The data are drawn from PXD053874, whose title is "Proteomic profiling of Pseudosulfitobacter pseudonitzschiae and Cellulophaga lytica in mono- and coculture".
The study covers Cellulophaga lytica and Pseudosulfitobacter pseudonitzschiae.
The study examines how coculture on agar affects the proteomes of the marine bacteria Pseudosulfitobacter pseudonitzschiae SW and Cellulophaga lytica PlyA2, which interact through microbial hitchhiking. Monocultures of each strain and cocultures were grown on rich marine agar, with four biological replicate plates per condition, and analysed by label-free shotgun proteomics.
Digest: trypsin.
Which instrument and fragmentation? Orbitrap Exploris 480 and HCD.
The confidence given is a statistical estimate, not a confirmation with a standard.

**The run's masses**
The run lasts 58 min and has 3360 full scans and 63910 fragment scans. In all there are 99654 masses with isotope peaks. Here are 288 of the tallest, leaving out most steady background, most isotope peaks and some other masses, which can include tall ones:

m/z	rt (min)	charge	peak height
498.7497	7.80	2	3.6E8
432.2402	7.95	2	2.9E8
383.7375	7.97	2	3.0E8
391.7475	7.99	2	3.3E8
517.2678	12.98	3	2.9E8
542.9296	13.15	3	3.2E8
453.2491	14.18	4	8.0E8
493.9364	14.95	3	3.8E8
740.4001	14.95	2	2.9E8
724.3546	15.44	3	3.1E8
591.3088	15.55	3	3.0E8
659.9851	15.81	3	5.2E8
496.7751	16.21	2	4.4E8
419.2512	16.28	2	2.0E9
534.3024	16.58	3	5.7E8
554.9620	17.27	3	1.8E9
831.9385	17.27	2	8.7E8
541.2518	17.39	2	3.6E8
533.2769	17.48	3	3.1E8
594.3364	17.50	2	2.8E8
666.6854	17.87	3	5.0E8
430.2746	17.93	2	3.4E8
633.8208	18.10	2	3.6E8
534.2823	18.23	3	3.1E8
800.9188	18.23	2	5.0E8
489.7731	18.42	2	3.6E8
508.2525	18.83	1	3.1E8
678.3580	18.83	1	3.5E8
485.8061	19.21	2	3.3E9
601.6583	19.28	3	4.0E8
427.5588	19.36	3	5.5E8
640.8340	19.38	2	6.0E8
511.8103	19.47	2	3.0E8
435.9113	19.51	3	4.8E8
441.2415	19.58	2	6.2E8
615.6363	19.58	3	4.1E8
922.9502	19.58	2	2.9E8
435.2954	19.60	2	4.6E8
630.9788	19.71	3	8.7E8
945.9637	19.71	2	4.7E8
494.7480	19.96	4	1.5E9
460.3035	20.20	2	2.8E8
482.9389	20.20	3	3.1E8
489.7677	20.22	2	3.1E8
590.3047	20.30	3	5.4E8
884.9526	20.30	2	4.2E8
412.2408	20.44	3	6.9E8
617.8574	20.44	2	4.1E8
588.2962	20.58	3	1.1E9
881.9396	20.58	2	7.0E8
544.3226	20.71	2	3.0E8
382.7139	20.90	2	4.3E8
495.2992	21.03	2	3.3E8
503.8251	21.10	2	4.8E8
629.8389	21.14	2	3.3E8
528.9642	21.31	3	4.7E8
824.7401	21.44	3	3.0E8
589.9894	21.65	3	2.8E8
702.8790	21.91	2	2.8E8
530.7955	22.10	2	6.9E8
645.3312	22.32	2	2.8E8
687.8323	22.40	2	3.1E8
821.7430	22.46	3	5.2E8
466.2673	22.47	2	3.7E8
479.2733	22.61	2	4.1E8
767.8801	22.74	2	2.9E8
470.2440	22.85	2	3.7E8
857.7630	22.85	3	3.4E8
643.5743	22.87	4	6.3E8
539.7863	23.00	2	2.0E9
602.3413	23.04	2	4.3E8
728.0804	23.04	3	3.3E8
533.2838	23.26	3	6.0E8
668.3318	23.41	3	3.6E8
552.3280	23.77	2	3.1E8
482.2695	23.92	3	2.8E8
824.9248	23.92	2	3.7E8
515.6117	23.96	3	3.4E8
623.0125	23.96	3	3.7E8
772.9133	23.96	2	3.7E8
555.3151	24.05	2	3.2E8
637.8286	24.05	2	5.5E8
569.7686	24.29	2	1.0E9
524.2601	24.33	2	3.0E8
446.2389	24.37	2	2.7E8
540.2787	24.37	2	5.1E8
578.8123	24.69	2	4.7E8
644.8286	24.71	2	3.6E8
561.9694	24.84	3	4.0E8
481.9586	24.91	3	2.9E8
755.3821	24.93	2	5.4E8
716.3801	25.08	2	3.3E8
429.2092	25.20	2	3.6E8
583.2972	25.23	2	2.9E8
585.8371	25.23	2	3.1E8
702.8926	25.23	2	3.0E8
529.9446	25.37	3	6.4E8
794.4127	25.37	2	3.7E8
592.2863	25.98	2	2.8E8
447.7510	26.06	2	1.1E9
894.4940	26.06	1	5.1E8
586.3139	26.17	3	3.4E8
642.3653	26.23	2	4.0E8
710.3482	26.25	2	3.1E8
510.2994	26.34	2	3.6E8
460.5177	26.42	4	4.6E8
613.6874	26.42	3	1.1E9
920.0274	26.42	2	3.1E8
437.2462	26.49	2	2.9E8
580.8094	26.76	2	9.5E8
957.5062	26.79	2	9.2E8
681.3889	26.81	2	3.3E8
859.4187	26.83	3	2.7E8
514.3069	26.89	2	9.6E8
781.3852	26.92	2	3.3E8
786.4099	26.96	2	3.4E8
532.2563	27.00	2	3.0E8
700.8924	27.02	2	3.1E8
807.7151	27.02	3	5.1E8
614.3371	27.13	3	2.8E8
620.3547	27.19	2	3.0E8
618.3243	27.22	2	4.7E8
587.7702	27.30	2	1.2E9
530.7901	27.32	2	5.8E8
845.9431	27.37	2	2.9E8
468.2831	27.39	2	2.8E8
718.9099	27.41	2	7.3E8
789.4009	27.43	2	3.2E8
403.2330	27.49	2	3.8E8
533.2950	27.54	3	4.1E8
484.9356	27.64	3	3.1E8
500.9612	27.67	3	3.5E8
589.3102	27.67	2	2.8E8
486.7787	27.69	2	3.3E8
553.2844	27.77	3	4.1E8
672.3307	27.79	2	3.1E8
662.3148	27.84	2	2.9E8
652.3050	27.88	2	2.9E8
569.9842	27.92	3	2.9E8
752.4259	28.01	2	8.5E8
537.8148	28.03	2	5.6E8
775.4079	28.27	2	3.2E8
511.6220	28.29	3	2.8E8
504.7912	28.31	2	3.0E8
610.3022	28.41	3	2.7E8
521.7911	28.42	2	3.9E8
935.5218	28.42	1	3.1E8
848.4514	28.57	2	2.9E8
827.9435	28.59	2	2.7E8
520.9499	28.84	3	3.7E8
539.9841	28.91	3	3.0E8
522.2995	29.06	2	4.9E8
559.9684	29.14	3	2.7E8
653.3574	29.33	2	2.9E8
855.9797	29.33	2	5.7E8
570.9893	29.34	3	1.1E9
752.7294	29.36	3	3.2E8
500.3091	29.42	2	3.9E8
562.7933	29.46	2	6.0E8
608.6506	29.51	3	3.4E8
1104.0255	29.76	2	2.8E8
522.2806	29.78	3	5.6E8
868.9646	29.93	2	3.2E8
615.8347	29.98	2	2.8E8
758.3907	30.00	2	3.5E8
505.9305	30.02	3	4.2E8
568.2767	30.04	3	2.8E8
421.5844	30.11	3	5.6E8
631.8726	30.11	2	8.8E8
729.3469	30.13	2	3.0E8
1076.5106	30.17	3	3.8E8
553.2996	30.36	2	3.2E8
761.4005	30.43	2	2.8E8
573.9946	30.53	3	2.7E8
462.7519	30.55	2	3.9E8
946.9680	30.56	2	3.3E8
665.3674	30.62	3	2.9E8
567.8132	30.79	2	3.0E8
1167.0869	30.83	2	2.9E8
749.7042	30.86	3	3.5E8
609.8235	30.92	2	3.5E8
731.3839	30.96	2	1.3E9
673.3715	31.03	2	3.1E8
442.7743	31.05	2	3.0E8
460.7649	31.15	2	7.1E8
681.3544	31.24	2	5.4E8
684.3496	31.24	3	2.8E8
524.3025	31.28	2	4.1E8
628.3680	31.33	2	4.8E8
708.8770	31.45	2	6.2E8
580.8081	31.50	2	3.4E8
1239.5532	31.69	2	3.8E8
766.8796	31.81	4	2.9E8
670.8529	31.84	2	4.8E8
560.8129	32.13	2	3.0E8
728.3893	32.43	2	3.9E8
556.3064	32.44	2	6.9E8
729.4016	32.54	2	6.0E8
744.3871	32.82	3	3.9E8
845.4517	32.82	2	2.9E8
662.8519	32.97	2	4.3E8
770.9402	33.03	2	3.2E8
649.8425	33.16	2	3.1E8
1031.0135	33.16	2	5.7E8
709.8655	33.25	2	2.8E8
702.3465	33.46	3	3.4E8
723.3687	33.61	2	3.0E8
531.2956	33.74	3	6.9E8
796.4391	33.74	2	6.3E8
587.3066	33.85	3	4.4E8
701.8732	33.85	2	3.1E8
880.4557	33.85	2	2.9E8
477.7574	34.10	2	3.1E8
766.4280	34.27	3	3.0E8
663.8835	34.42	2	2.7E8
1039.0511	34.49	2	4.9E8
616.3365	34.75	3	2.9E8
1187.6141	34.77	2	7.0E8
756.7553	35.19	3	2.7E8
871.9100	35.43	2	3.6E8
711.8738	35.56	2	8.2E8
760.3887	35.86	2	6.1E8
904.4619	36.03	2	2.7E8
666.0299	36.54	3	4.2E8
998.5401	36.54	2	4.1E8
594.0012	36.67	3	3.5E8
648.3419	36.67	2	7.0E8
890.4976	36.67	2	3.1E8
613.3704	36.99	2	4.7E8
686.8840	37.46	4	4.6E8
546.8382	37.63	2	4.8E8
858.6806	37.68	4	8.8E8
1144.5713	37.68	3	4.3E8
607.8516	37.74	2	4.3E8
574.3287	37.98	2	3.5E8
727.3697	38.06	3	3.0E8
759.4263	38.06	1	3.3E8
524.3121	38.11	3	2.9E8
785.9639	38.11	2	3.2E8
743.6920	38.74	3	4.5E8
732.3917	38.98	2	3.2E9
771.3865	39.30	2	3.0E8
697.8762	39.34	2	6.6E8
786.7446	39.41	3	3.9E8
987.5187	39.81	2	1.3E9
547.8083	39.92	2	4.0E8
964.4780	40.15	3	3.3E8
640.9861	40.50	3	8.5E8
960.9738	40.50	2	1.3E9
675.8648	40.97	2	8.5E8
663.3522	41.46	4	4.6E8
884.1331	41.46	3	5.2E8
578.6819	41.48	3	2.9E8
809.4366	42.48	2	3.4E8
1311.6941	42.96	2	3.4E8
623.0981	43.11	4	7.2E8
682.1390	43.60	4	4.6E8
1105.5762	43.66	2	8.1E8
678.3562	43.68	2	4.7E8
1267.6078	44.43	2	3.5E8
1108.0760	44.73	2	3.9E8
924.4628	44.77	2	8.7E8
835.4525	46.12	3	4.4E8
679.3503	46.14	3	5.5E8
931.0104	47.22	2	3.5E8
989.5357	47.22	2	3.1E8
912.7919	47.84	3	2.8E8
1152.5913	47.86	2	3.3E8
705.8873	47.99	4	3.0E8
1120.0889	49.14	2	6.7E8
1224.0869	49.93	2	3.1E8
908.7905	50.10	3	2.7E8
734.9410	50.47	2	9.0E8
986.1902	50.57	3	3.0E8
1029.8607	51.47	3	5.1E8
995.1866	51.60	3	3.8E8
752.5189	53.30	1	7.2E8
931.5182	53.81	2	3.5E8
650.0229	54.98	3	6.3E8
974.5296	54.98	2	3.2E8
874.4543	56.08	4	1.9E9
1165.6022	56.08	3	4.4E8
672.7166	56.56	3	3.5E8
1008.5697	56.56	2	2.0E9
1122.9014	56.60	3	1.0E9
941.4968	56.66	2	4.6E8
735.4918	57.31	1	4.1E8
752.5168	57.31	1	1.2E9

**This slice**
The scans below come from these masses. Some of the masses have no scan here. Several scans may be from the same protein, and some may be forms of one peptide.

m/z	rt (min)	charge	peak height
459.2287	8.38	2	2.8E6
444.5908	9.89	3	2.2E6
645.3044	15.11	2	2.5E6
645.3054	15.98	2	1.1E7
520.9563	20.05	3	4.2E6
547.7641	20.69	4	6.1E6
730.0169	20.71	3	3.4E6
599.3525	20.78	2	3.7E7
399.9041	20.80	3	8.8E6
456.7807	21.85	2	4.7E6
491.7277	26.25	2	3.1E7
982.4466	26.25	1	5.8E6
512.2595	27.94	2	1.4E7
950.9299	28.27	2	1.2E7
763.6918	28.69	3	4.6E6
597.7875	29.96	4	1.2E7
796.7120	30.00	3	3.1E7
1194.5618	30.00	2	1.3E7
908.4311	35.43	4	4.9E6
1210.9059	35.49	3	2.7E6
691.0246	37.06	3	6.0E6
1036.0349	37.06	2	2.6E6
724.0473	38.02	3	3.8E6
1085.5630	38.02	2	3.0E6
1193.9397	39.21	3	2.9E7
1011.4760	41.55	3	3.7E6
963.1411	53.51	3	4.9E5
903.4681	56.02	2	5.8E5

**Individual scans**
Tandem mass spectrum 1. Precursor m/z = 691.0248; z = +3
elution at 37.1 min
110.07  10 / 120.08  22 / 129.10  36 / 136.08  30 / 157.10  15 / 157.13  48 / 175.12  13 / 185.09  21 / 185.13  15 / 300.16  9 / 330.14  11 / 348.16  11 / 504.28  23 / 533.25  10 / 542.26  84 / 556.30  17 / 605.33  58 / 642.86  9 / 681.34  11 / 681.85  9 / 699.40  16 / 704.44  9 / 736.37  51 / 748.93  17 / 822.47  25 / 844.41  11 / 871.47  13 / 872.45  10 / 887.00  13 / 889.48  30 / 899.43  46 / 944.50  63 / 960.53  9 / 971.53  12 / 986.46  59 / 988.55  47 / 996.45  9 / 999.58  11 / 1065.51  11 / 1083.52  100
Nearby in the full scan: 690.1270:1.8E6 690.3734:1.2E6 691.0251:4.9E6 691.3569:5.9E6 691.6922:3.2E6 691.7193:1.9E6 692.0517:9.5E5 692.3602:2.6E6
What each peak is: y9 1083.52, y9²⁺ 542.26, y8 986.46, y5 605.33, y6 736.37, b9 988.55, y7 899.43, int(GV-CO) 129.10, b8 889.48, immonium Y 136.08, y4 504.28, immonium F 120.08, int(PS) 185.09, int(GV) 157.10, b8-H2O 871.47, y1 175.12, b9-NH3 971.53, y9-H2O 1065.51, int(PSY-H2O) 330.14, int(PSY) 348.16, y9-H2O²⁺ 533.25, b8-NH3 872.45
Call: LKLTDNFGVPSYMTSLER - 0.90

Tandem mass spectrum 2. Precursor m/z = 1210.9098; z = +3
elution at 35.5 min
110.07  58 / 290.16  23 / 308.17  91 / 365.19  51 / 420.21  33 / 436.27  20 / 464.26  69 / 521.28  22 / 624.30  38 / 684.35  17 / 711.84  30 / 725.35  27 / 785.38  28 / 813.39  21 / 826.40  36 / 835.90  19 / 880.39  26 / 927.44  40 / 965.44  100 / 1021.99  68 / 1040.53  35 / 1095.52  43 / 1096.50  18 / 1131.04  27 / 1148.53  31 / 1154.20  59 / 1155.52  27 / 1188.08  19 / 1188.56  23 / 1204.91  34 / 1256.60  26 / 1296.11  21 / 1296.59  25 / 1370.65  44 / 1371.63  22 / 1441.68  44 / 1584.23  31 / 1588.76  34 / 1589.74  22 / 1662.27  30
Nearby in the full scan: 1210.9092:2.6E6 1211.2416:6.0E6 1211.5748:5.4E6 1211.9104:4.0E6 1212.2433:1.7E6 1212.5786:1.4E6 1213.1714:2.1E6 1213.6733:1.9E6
What each peak is: b19²⁺ 965.44, b3 308.17, b5 464.26, b20²⁺ 1021.99, y33³⁺ 1154.20, immonium H 110.07, b4 365.19, y13 1370.65, y14 1441.68, b21²⁺ 1095.52, y9 927.44, y6 624.30, y8 826.40, y10 1040.53, y15 1588.76, prec-H2O³⁺ 1204.91, y4 420.21, y30²⁺ 1584.23, b14²⁺ 711.84, y32²⁺ 1662.27, b15²⁺ 785.38, y7 725.35, b22²⁺ 1131.04, y12 1256.60, b3-H2O 290.16, b6 521.28, b8 813.39, b25²⁺ 1296.11, a5 436.27, b16²⁺ 835.90, y21-NH3²⁺ 1096.50, b7 684.35
Call: AVHGVGYEGQSLSHFTGSDIFANTDLTTTGFSGEK - 0.99

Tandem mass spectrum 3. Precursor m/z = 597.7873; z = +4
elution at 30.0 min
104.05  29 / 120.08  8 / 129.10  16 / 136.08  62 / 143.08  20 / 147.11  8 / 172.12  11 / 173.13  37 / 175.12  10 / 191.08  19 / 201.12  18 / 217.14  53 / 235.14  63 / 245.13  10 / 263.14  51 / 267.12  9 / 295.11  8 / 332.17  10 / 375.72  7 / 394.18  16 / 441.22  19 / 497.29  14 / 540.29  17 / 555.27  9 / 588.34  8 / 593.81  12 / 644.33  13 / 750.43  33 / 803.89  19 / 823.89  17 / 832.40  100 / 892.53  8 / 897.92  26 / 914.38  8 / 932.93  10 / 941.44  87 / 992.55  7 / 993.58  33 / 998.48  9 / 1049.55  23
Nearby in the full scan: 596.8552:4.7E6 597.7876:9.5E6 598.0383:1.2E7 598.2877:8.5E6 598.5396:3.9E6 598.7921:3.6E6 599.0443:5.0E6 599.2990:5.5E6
What each peak is: y15²⁺ 832.40, y17²⁺ 941.44, a2 235.14, immonium Y 136.08, b2 263.14, int(IS-CO) 173.13, y6 750.43, immonium M 104.05, y16²⁺ 897.92, y9 1049.55, y3 441.22, y14²⁺ 803.89, int(IS) 201.12, y4 540.29, y15-NH3²⁺ 823.89, b3 394.18, y11²⁺ 644.33, y10²⁺ 593.81, int(MIS) 332.17, y1 175.12, b2-H2O 245.13, y17-NH3²⁺ 932.93, y15³⁺ 555.27, int(YM-CO) 267.12, immonium F 120.08, int(YM) 295.11, y6²⁺ 375.72
Call: VYMISMGGFDTHGNQPLVHER - 0.99

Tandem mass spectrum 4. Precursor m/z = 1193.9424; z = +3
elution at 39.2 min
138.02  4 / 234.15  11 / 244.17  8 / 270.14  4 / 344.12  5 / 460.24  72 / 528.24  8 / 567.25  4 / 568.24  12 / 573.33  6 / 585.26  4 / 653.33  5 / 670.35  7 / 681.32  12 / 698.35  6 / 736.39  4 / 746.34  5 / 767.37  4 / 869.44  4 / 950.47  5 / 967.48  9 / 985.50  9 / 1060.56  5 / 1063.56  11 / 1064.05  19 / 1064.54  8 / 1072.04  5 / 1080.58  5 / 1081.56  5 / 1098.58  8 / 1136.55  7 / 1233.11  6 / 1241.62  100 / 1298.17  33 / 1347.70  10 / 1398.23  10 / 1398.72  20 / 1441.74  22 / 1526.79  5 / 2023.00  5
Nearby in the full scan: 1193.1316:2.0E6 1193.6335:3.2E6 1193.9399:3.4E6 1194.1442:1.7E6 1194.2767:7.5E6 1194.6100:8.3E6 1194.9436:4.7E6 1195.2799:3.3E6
What each peak is: y21²⁺ 1241.62, y4 460.24, y22²⁺ 1298.17, y25²⁺ 1441.74, y24²⁺ isotope 1398.72, b7-NH3 568.24, b8-NH3 681.32, y2 234.15, y24²⁺ 1398.23, y23²⁺ 1347.70, b11 985.50, b11-H2O 967.48, b12 1098.58, b6 528.24, a8 670.35, y19²⁺ 1136.55, b8 698.35, y21-NH3²⁺ 1233.11, y5 573.33, b12-H2O 1080.58, int(GGND) 344.12, int(PIEQYD) 746.34, y27²⁺ 1526.79, y18²⁺ 1072.04, b12-NH3 1081.56, y9 1060.56, b7 585.26, b9-H2O 767.37, b7-H2O 567.25, y6 736.39
Call: LAGGNDGLSTVIPIEQYDTYANARPNIYIPESK - 0.90

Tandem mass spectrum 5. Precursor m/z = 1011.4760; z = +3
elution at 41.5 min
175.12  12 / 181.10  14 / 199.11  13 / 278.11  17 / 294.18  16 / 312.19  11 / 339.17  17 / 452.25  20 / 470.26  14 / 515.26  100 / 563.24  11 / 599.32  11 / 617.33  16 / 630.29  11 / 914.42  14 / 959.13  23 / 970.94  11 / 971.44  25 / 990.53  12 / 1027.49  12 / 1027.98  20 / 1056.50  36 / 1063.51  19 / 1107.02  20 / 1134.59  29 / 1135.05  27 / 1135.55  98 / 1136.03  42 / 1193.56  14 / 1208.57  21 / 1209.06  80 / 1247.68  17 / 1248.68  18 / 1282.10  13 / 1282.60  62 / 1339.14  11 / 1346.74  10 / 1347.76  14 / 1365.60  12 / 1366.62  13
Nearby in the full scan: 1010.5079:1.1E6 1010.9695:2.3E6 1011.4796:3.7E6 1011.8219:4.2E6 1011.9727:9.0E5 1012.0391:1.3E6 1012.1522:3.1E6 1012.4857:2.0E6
What each peak is: y4 515.26, y9 1056.50, y22²⁺ 1135.05, y18²⁺ isotope 971.44, y23²⁺ 1208.57, b5-H2O 452.25, b4-H2O 339.17, b6 617.33, int(PTL-H2O) 294.18, b5 470.26, y10 1193.56, y24²⁺ 1282.10, y12 1365.60, y19²⁺ 1027.49, y1 175.12, y5 630.29, int(PTL) 312.19, b6-H2O 599.32, y18²⁺ 970.94
Call: ASPTLFFGSALNGSAFVGDHPSLEDPNER - 0.90

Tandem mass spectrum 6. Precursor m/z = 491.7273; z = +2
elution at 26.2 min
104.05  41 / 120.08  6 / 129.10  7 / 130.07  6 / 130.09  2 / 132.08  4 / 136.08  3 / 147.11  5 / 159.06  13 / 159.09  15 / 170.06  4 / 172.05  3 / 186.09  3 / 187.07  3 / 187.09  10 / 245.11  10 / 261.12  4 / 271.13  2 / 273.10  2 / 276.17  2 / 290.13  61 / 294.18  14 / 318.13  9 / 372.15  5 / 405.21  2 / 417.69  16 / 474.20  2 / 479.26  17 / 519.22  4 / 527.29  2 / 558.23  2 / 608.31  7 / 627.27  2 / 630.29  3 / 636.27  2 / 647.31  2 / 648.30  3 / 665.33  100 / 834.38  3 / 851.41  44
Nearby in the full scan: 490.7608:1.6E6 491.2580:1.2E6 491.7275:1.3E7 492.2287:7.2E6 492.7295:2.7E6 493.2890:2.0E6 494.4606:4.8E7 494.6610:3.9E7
What each peak is: y6 665.33, a2 290.13, y7 851.41, immonium M 104.05, y4 479.26, y7-NH3²⁺ 417.69, immonium W 159.09, y2 294.18, b2 318.13, y1-H2O 129.10, y5 608.31, immonium F 120.08, int(GEGQ) 372.15, y1 147.11, y7-NH3 834.38, int(GQ) 186.09, int(GE) 187.07, y6-NH3 648.30, y3-NH3 405.21, y2-H2O 276.17, y1-NH3 130.09, y6-H2O 647.31
Call: MWGEGQFK - 0.99

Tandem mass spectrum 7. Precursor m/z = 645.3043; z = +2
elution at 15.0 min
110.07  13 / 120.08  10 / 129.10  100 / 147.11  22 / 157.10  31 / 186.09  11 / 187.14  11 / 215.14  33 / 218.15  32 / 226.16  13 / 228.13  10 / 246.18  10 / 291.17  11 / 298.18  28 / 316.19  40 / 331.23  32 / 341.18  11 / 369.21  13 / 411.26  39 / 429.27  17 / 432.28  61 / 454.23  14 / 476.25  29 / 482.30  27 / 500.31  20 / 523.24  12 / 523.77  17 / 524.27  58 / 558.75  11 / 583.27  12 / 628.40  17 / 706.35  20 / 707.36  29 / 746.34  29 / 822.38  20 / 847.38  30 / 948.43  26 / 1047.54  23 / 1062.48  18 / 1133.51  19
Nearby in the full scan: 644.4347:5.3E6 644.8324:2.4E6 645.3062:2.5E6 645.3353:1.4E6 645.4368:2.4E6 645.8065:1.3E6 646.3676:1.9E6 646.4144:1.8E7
What each peak is: a2 129.10, b2 157.10, y7 847.38, y6 746.34, y8 948.43, y1 147.11, y10 1133.51, y9 1062.48, y4 454.23, y5 583.27, y3 291.17, y10-NH3²⁺ 558.75, b3 228.13
Call: GVANTTYEYSGK - 0.99

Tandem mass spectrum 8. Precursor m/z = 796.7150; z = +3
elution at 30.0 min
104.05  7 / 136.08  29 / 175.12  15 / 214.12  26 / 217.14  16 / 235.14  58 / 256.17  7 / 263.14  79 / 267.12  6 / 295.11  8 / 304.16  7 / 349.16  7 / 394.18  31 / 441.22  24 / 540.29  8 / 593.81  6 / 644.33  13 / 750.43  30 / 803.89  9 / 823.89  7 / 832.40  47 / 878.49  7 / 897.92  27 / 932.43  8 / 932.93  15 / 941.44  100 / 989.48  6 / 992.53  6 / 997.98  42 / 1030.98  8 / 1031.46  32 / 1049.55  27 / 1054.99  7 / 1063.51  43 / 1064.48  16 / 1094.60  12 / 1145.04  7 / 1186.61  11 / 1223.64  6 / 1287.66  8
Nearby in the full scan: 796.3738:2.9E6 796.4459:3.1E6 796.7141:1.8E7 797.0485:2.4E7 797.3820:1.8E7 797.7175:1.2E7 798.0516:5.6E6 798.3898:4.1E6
The same neutral mass as scan 3, in a different charge state and at about the same time. The peaks in common include that scan's y6, y9, y10²⁺, y11²⁺, y14²⁺, y15²⁺, y16²⁺ and y17²⁺.
What each peak is: y17²⁺ 941.44, b2 263.14, a2 235.14, y15²⁺ 832.40, y19²⁺ 1063.51, y18²⁺ 997.98, b3 394.18, y6 750.43, immonium Y 136.08, y16²⁺ 897.92, y9 1049.55, y3 441.22, y17-NH3²⁺ 932.93, y1 175.12, y11²⁺ 644.33, y10 1186.61, y14²⁺ 803.89, y4 540.29, y11 1287.66, int(YM) 295.11, y17-H2O²⁺ 932.43, y20²⁺ 1145.04, y2 304.16, y19-NH3²⁺ 1054.99, y15-NH3²⁺ 823.89, immonium M 104.05, y7 878.49, int(YM-CO) 267.12, y8 992.53, y18-NH3²⁺ 989.48, y10²⁺ 593.81
Call: VYMISMGGFDTHGNQPLVHER - 0.99

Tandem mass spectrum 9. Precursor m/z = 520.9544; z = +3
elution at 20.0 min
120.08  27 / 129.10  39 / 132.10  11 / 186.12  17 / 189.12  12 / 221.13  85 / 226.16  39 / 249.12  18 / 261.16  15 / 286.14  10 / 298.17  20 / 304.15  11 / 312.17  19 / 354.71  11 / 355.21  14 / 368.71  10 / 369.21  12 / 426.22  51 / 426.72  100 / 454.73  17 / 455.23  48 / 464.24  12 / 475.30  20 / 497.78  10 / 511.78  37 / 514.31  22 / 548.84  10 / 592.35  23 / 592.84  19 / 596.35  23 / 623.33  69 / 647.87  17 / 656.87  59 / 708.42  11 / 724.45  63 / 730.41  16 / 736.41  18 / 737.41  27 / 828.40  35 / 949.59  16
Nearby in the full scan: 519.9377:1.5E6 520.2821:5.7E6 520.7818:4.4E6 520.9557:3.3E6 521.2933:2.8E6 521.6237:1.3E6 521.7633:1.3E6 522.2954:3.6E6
What each peak is: a2 221.13, y6 724.45, y11²⁺ 656.87, y1-H2O 129.10, immonium F 120.08, y10²⁺ 592.35, y4 514.31, y8²⁺ 475.30, b2 249.12, y11-H2O²⁺ 647.87, y8 949.59, y12²⁺ 730.41, y9²⁺ 548.84
Call: TFESFPKPLPNRK - 0.90

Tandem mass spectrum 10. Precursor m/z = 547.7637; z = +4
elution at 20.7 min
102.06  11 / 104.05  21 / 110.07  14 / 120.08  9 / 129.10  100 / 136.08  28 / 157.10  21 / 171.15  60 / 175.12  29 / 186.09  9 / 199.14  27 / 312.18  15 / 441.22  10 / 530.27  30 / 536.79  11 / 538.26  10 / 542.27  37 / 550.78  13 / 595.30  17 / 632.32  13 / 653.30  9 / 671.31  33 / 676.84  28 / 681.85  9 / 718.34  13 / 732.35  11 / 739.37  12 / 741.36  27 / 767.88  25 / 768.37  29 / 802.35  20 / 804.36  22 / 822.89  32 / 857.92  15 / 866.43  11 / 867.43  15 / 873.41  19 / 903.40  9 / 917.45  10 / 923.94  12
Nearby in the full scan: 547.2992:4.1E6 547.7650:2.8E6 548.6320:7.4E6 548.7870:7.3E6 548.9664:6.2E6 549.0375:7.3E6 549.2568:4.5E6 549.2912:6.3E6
What each peak is: a2 129.10, y13²⁺ 822.89, y1 175.12, immonium Y 136.08, y11²⁺ 676.84, y12²⁺ 741.36, y6 804.36, b2 157.10, y14²⁺ 873.41, y10²⁺ 595.30, immonium H 110.07, y15²⁺ 923.94, immonium E 102.06, y12-H2O²⁺ 732.35, y7 917.45, y4 538.26, int(AN) 186.09
Call: GVANTTYEYSGKIHEAYER - 0.99
Apparently also in the isolation window: VVVLDRPNPNGHYVDGPTMETEHR, 5+, precursor 547.27. Ions: b2 199.14, y2 312.18, y3 441.22, y4 542.27, y5 671.31, y6 802.35, y7 903.40

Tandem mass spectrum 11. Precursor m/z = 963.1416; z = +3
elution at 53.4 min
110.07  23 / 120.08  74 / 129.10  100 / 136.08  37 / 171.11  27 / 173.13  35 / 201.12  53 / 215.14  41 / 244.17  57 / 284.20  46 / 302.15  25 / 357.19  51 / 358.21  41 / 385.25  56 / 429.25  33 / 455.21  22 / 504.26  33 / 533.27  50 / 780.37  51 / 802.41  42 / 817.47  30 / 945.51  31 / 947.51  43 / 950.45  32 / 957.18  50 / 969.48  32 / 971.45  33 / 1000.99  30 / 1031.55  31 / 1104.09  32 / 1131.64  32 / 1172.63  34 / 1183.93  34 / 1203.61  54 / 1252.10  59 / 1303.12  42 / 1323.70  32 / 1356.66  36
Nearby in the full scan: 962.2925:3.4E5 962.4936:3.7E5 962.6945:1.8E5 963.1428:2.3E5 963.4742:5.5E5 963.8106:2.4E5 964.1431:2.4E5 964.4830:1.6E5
What each peak is: none
Call: not identified

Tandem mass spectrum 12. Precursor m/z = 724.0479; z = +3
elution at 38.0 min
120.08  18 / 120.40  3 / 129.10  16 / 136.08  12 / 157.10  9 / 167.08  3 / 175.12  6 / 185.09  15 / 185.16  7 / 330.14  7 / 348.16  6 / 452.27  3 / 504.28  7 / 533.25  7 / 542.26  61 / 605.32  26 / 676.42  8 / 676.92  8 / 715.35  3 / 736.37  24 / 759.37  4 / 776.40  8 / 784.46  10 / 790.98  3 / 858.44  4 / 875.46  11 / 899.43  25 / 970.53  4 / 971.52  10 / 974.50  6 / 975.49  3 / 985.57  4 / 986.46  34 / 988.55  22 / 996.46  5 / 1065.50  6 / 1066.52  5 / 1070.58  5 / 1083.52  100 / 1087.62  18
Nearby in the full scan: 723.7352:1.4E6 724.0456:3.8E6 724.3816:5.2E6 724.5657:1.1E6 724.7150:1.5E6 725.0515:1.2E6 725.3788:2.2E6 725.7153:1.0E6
Compared with scan 1, this peptide measures about 99.07 Da heavier. Recurring here: scan 1's y1, y4, y5, y6, y7, y8, y9 and y9²⁺. Shifted by that mass: scan 1's b8 to 988.55 (b9 here), b9 to 1087.62 (b10 here).
What each peak is: y9 1083.52, y9²⁺ 542.26, y8 986.46, y5 605.32, y7 899.43, y6 736.37, b9 988.55, immonium F 120.08, b10 1087.62, int(GV-CO) 129.10, int(PS) 185.09, immonium Y 136.08, b7 784.46, b9-NH3 971.52, int(GV) 157.10, a2 185.16, y4 504.28, int(PSY-H2O) 330.14, y9-H2O 1065.50, y1 175.12, int(PSY) 348.16, b10-NH3 1070.58, b9-H2O 970.53, int(PS-H2O) 167.08
Call: VLKLTDNFGVPSYMTSLER - 0.99

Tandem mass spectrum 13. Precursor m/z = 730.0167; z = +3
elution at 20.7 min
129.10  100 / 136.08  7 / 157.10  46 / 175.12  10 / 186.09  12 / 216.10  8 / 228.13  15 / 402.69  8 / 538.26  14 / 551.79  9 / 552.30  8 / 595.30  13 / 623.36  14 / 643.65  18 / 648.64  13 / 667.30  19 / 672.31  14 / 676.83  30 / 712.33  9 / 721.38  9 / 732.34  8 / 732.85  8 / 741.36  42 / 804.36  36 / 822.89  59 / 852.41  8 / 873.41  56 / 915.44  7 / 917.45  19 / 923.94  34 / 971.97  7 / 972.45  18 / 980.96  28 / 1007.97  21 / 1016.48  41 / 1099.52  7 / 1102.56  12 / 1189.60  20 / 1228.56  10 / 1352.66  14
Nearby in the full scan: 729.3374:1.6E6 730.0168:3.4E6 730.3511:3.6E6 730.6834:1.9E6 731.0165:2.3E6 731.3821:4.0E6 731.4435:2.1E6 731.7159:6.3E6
The same neutral mass as scan 10, at another charge and at about the same time. The peaks in common include scan 10's y6, y7, y10²⁺, y11²⁺, y12²⁺, y13²⁺, y14²⁺ and y15²⁺.
What each peak is: a2 129.10, y13²⁺ 822.89, y14²⁺ 873.41, b2 157.10, y12²⁺ 741.36, y17²⁺ 1016.48, y6 804.36, y15²⁺ 923.94, y11²⁺ 676.83, y16²⁺ 980.96, y17-NH3²⁺ 1007.97, y10 1189.60, y7 917.45, y5 667.30, y16-NH3²⁺ 972.45, b3 228.13, y4 538.26, y11 1352.66, y10²⁺ 595.30, int(AN) 186.09, y9 1102.56, y1 175.12, y9²⁺ 551.79, y12-NH3²⁺ 732.85, b16-H2O²⁺ 852.41, y12-H2O²⁺ 732.34, int(NT) 216.10, y6²⁺ 402.69, immonium Y 136.08
Call: GVANTTYEYSGKIHEAYER - 0.99

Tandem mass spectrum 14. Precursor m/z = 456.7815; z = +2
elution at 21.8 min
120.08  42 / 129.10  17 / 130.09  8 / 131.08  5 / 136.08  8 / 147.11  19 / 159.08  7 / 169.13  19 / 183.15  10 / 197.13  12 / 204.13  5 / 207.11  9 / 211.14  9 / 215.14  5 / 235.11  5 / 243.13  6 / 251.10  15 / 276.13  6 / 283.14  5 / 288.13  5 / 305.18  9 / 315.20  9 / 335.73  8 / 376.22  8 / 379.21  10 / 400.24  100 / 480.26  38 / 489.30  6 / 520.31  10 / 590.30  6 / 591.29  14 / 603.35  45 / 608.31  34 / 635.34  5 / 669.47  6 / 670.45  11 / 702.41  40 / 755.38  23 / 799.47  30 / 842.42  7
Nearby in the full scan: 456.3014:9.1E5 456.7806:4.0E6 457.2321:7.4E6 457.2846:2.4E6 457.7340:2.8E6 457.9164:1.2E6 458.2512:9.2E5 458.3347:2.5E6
What each peak is: y8²⁺ 400.24, y6 603.35, y7 702.41, y8 799.47, y1 147.11, int(PV-CO) 169.13, y1-H2O 129.10, int(PV) 197.13, b5-NH3 520.31, a2 183.15, b2 211.14, y3 305.18, y1-NH3 130.09, y4 376.22, int(TG) 159.08, y5 489.30, int(TG-CO) 131.08, y2 204.13
Call: LPVNLATGK - 0.99

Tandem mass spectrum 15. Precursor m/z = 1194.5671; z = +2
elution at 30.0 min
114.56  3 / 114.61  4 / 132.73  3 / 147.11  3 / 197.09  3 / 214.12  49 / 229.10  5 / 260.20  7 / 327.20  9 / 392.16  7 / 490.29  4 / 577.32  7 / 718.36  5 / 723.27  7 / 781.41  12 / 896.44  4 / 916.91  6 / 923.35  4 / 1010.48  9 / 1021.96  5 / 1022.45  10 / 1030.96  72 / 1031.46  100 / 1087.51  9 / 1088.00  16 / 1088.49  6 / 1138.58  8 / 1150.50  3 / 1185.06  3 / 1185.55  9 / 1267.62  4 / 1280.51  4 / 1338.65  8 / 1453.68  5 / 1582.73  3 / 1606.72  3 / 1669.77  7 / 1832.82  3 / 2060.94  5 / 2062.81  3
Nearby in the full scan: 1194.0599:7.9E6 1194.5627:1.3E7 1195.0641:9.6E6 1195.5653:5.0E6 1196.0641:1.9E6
What each peak is: b9-H2O 1031.46, y18²⁺ 1030.96, b2 214.12, y7 781.41, y18-NH3²⁺ 1022.45, prec-NH3²⁺ 1185.55, b3 327.20, y19²⁺ 1087.51, y9 1010.48, y10 1138.58, y12 1338.65, y15 1669.77, y2 260.20, int(PMYSED) 723.27, y5 577.32, int(PMY) 392.16, y16²⁺ 916.91, y18-H2O²⁺ 1021.96, int(PM) 229.10, y13 1453.68, b6 718.36, y11 1267.62, y8 896.44, y4 490.29, y1 147.11, b2-NH3 197.09, y16 1832.82, y14 1582.73
Call: VNIPMYSEDAEKNDGFSTELK via the M+1 peak - 0.90

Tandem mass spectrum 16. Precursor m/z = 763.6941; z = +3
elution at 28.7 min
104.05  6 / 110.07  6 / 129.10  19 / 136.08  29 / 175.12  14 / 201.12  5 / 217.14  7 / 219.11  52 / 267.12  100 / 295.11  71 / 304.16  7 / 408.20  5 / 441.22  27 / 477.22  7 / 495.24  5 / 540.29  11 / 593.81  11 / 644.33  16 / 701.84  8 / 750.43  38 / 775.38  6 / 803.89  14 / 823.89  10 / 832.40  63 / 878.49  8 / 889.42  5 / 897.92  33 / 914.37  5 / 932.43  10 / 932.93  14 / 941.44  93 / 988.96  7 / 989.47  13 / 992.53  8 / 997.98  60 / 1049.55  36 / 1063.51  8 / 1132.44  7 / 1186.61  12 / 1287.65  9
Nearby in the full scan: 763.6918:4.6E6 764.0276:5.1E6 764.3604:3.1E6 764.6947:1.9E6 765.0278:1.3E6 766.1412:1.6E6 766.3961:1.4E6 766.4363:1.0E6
Against scan 3, the neutral mass is about 99.06 Da lighter. Recurring here: scan 3's y6, y9, y10²⁺, y11²⁺, y14²⁺, y15²⁺, y16²⁺ and y17²⁺. Moved by the same mass: that scan's b3 to 295.11 (b2 here).
What each peak is: a2 267.12, y17²⁺ 941.44, b2 295.11, y15²⁺ 832.40, y18²⁺ 997.98, y6 750.43, y9 1049.55, y16²⁺ 897.92, immonium Y 136.08, y3 441.22, y11²⁺ 644.33, y17-NH3²⁺ 932.93, y14²⁺ 803.89, y1 175.12, y18-NH3²⁺ 989.47, y10 1186.61, y10²⁺ 593.81, y4 540.29, y17-H2O²⁺ 932.43, y15-NH3²⁺ 823.89, y11 1287.65, y7 878.49, y8 992.53, y12²⁺ 701.84, y2 304.16, b4-H2O 477.22, immonium M 104.05, y13²⁺ 775.38, immonium H 110.07, b3 408.20, int(IS) 201.12
Call: YMISMGGFDTHGNQPLVHER - 0.99

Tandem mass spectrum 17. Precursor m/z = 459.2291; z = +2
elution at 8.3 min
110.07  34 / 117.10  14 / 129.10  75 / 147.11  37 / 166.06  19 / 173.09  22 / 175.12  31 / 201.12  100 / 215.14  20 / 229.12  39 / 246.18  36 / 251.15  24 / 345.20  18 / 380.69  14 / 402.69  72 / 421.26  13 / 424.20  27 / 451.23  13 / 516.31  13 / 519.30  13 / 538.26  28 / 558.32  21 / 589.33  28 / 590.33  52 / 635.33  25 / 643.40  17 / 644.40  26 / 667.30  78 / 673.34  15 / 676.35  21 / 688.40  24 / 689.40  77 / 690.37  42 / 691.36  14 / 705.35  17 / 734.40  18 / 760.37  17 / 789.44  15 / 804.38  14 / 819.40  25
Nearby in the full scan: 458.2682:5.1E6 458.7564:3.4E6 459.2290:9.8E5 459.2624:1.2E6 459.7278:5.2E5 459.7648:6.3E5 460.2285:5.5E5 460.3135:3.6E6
Relative to scan 13, this peptide measures about 1270.58 Da lighter. The peaks in common include scan 13's y1, y4, y5 and y6²⁺.
What each peak is: y5 667.30, y6²⁺ 402.69, immonium H 110.07, y1 175.12, y4 538.26, b2 251.15, b4 451.23
Call: IHEAYER - 0.98

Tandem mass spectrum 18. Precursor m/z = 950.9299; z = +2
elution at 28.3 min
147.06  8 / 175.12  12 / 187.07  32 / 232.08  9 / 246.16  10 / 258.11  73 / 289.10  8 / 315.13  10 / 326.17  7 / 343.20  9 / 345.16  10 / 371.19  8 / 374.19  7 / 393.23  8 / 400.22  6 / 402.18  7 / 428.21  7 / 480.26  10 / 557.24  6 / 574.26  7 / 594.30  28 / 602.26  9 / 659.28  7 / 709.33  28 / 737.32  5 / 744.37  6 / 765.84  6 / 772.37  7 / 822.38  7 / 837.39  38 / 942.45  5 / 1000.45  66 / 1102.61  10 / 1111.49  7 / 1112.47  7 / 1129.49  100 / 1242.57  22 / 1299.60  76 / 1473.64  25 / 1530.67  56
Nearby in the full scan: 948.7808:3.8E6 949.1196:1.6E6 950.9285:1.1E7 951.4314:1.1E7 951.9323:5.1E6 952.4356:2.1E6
What each peak is: y9 1129.49, y11 1299.60, b3 258.11, y8 1000.45, y13 1530.67, y7 837.39, b2 187.07, y6 709.33, y5 594.30, y12 1473.64, y10 1242.57, y1 175.12, y4 480.26, int(LGC[+71.0371]) 345.16, y2 246.16, int(GC[+71.0371]) 232.08, a4 343.20, b6 602.26, b4 371.19, y3 393.23, int(GC[+71.0371]G) 289.10, b5 428.21, y9-NH3 1112.47, y9-H2O 1111.49, b7 659.28, int(LGC[+71.0371]G) 402.18, y14²⁺ 822.38, a6 574.26, b8 772.37, a8 744.37, a5 400.22, y13²⁺ 765.84, y12²⁺ 737.32
Call: GEALGC[+71.0371]GIEYQDNSFAR - 0.90

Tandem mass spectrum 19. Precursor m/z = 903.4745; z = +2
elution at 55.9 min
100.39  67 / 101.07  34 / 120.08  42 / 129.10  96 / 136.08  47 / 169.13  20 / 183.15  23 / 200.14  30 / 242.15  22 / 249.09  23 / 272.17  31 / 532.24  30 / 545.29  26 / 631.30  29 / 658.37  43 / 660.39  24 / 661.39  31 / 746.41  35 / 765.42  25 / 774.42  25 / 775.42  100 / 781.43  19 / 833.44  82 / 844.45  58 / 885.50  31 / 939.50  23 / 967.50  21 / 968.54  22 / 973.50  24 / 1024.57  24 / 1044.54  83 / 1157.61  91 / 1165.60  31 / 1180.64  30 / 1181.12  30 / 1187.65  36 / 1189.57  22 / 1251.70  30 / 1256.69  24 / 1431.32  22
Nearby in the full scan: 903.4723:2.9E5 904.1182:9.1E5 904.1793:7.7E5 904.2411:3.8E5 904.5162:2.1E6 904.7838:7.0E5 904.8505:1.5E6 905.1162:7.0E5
What each peak is: y9 1157.61, y8 1044.54, b8 833.44, y6 844.45, immonium Y 136.08, y5 658.37, y2 272.17, b5-H2O 532.24, b6-H2O 631.30, y4 545.29, y7 973.50, y10 1256.69
Call: DLYGTVLAEWLC[+71.0371]VPR - 0.90

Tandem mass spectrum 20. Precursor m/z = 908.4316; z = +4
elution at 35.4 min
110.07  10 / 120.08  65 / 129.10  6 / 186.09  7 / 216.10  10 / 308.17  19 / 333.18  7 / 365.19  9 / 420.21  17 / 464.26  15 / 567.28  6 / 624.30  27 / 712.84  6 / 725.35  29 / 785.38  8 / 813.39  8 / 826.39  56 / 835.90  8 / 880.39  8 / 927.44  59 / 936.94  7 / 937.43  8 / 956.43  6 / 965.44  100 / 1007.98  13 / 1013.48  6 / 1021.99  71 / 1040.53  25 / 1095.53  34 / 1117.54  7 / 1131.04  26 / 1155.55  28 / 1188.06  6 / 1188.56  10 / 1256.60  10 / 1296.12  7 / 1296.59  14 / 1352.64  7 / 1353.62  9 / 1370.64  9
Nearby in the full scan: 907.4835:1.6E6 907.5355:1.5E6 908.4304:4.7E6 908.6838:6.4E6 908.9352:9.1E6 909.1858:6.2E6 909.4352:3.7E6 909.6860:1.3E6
The same neutral mass as scan 2, in a different charge state and at about the same time. Shared peaks include that scan's y4, y6, y7, y8, y9, y10, y12 and y13.
What each peak is: b19²⁺ 965.44, b20²⁺ 1021.99, immonium F 120.08, y9 927.44, y8 826.39, b21²⁺ 1095.53, y7 725.35, y11 1155.55, y6 624.30, b22²⁺ 1131.04, y10 1040.53, b3 308.17, y4 420.21, b5 464.26, b23²⁺ isotope 1188.56, int(QS) 216.10, immonium H 110.07, y12 1256.60, b4 365.19, y13 1370.64, y13-NH3 1353.62, b16²⁺ 835.90, b15²⁺ 785.38, b8 813.39, y3 333.18, b26²⁺ 1352.64, int(GQ) 186.09, b23²⁺ 1188.06, b19-H2O²⁺ 956.43, y5 567.28, y1-H2O 129.10, b20-NH3²⁺ 1013.48
Call: AVHGVGYEGQSLSHFTGSDIFANTDLTTTGFSGEK - 0.99

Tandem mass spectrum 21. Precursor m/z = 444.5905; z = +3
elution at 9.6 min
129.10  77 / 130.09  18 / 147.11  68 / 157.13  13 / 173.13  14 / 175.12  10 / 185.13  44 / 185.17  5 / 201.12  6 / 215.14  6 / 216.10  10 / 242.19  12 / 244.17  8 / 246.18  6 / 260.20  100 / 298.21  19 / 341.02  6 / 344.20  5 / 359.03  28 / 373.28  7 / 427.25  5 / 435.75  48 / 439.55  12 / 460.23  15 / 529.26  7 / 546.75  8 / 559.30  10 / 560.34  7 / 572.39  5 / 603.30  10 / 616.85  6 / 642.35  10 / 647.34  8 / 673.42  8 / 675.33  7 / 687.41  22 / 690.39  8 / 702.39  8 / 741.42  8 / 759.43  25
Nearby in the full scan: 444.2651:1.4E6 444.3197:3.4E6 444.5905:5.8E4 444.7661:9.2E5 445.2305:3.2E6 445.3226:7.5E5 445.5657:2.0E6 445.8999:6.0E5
What each peak is: none
Call: unknown

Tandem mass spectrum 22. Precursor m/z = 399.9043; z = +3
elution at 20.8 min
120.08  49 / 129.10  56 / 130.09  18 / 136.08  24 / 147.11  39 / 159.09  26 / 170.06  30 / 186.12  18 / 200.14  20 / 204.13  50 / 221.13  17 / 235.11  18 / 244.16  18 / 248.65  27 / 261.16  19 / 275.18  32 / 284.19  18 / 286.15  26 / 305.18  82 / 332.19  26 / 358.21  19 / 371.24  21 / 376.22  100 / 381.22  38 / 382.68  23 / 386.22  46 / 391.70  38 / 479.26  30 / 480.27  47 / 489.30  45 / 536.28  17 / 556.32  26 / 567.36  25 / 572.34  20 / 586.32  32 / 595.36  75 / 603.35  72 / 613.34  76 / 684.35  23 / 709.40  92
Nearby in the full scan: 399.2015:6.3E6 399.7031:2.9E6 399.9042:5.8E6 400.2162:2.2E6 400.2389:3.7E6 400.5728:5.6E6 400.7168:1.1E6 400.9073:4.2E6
Against scan 14, this peptide measures about 285.14 Da heavier. Recurring here: scan 14's y1, y2, y3, y4, y5 and y6.
What each peak is: y4 376.22, b6 709.40, y3 305.18, b5 595.36, y6 603.35, y1-H2O 129.10, y2 204.13, y5 489.30, y1 147.11, b3-H2O 381.22, y6-NH3 586.32, b4-NH3 479.26, b4²⁺ 248.65, b2 286.15, a5 567.36, a3 371.24, y4-H2O 358.21, y1-NH3 130.09, y2-H2O 186.12
Call: ERLPVNLATGK - 0.99

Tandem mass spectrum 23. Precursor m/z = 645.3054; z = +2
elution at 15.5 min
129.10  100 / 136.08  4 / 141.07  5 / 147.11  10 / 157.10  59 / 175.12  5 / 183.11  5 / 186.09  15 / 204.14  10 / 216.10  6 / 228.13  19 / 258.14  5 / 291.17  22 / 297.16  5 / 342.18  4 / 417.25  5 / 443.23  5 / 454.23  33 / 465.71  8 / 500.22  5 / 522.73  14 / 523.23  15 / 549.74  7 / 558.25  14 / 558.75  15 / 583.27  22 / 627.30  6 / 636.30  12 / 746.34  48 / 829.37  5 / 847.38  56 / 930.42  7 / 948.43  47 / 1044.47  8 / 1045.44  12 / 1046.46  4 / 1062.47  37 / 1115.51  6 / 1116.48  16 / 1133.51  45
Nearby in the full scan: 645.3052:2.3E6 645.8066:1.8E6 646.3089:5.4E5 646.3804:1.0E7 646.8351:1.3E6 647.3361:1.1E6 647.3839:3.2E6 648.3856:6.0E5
Same precursor as scan 7. Recurring here: scan 7's y3, y4, y5, y6, y7, y8, y9 and y10.
What each peak is: a2 129.10, b2 157.10, y7 847.38, y6 746.34, y8 948.43, y10 1133.51, y9 1062.47, y4 454.23, y3 291.17, y5 583.27, b3 228.13, y10-NH3 1116.48, y9-NH3²⁺ 523.23, y10-NH3²⁺ 558.75, int(AN) 186.09, y9-H2O²⁺ 522.73, y10-H2O²⁺ 558.25, y9-NH3 1045.44, prec-H2O²⁺ 636.30, y1 147.11, y2 204.14, y9-H2O 1044.47, y8-H2O²⁺ 465.71, y8-H2O 930.42, int(NT) 216.10, y7-H2O 829.37, b5 443.23, b4 342.18, immonium Y 136.08
Call: GVANTTYEYSGK - 0.99

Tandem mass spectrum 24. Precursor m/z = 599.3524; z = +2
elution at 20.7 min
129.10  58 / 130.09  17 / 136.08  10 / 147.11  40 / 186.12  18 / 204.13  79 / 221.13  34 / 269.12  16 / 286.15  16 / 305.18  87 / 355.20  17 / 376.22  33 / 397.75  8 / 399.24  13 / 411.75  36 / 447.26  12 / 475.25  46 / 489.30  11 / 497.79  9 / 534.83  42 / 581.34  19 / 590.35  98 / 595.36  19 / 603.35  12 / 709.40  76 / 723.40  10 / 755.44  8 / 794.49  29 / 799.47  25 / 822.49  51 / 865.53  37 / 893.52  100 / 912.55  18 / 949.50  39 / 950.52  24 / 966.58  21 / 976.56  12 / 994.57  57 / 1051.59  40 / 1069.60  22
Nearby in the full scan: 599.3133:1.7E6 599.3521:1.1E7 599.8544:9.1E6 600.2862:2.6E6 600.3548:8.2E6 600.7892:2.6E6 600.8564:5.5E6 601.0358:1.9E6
Same neutral mass as scan 22, at another charge and at about the same time. Recurring here: that scan's b5, b6, y1, y2, y3, y4, y5 and y6.
What each peak is: b8 893.52, prec-H2O²⁺ 590.35, y3 305.18, y2 204.13, b6 709.40, y1-H2O 129.10, b9 994.57, b7 822.49, y10²⁺ 534.83, y1 147.11, b10 1051.59, a8 865.53, b7²⁺ 411.75, y4 376.22, a7 794.49, y8 799.47, a9 966.58, b5 595.36, y9 912.55, y2-H2O 186.12, b6²⁺ 355.20, y1-NH3 130.09, b2-NH3 269.12, b2 286.15, b3 399.24, b9-H2O 976.56, b8²⁺ 447.26, y6 603.35, y5 489.30, b9²⁺ 497.79
Call: ERLPVNLATGK - 0.99

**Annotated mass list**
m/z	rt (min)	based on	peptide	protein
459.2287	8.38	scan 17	IHEAYER	Secretion system C-terminal sorting domain-containing protein (F0RBD6)
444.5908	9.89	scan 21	no label	-
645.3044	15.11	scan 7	GVANTTYEYSGK	Secretion system C-terminal sorting domain-containing protein (F0RBD6)
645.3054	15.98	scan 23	GVANTTYEYSGK	Secretion system C-terminal sorting domain-containing protein (F0RBD6)
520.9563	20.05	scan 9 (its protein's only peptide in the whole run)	TFESFPKPLPNRK	Dihydrofolate reductase (F0RD71) (rests on one peptide)
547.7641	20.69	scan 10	GVANTTYEYSGKIHEAYER	Secretion system C-terminal sorting domain-containing protein (F0RBD6)
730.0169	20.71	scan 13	GVANTTYEYSGKIHEAYER	Secretion system C-terminal sorting domain-containing protein (F0RBD6)
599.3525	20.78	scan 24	ERLPVNLATGK	Secretion system C-terminal sorting domain-containing protein (F0RBD6)
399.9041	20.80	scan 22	ERLPVNLATGK	Secretion system C-terminal sorting domain-containing protein (F0RBD6)
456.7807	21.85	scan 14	LPVNLATGK	Secretion system C-terminal sorting domain-containing protein (F0RBD6)
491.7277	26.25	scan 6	MWGEGQFK	Secretion system C-terminal sorting domain-containing protein (F0RBD6)
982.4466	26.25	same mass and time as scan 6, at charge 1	MWGEGQFK	Secretion system C-terminal sorting domain-containing protein (F0RBD6)
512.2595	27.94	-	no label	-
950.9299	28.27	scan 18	GEALGC[+71.0371]GIEYQDNSFAR	Secretion system C-terminal sorting domain-containing protein (F0RBD6)
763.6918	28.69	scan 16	YMISMGGFDTHGNQPLVHER	Secretion system C-terminal sorting domain-containing protein (F0RBD6)
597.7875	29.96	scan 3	VYMISMGGFDTHGNQPLVHER	Secretion system C-terminal sorting domain-containing protein (F0RBD6)
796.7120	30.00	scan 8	VYMISMGGFDTHGNQPLVHER	Secretion system C-terminal sorting domain-containing protein (F0RBD6)
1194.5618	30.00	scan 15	VNIPMYSEDAEKNDGFSTELK via the M+1 peak	-
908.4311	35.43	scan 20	AVHGVGYEGQSLSHFTGSDIFANTDLTTTGFSGEK	Secretion system C-terminal sorting domain-containing protein (F0RBD6)
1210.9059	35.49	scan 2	AVHGVGYEGQSLSHFTGSDIFANTDLTTTGFSGEK	Secretion system C-terminal sorting domain-containing protein (F0RBD6)
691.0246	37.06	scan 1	LKLTDNFGVPSYMTSLER	Secretion system C-terminal sorting domain-containing protein (F0RBD6)
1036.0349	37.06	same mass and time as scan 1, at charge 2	LKLTDNFGVPSYMTSLER	Secretion system C-terminal sorting domain-containing protein (F0RBD6)
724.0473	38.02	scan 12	VLKLTDNFGVPSYMTSLER	Secretion system C-terminal sorting domain-containing protein (F0RBD6)
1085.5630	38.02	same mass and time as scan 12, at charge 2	VLKLTDNFGVPSYMTSLER	Secretion system C-terminal sorting domain-containing protein (F0RBD6)
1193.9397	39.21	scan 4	LAGGNDGLSTVIPIEQYDTYANARPNIYIPESK	Secretion system C-terminal sorting domain-containing protein (F0RBD6)
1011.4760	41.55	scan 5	ASPTLFFGSALNGSAFVGDHPSLEDPNER	Secretion system C-terminal sorting domain-containing protein (F0RBD6)
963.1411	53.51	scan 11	no label	-
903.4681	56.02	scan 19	DLYGTVLAEWLC[+71.0371]VPR	Secretion system C-terminal sorting domain-containing protein (F0RBD6)

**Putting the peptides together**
- Scans 1, 2, 3, 4, 5, 6, 7, 8, 10, 12, 13, 14, 16, 17, 18, 19, 20, 22, 23 and 24: 15 peptides of Secretion system C-terminal sorting domain-containing protein (Celly_1734, F0RBD6). These scans cover residues 74-168, 253-288, 305-325, 375-403, 414-428 and 542-552 of its 571 residues.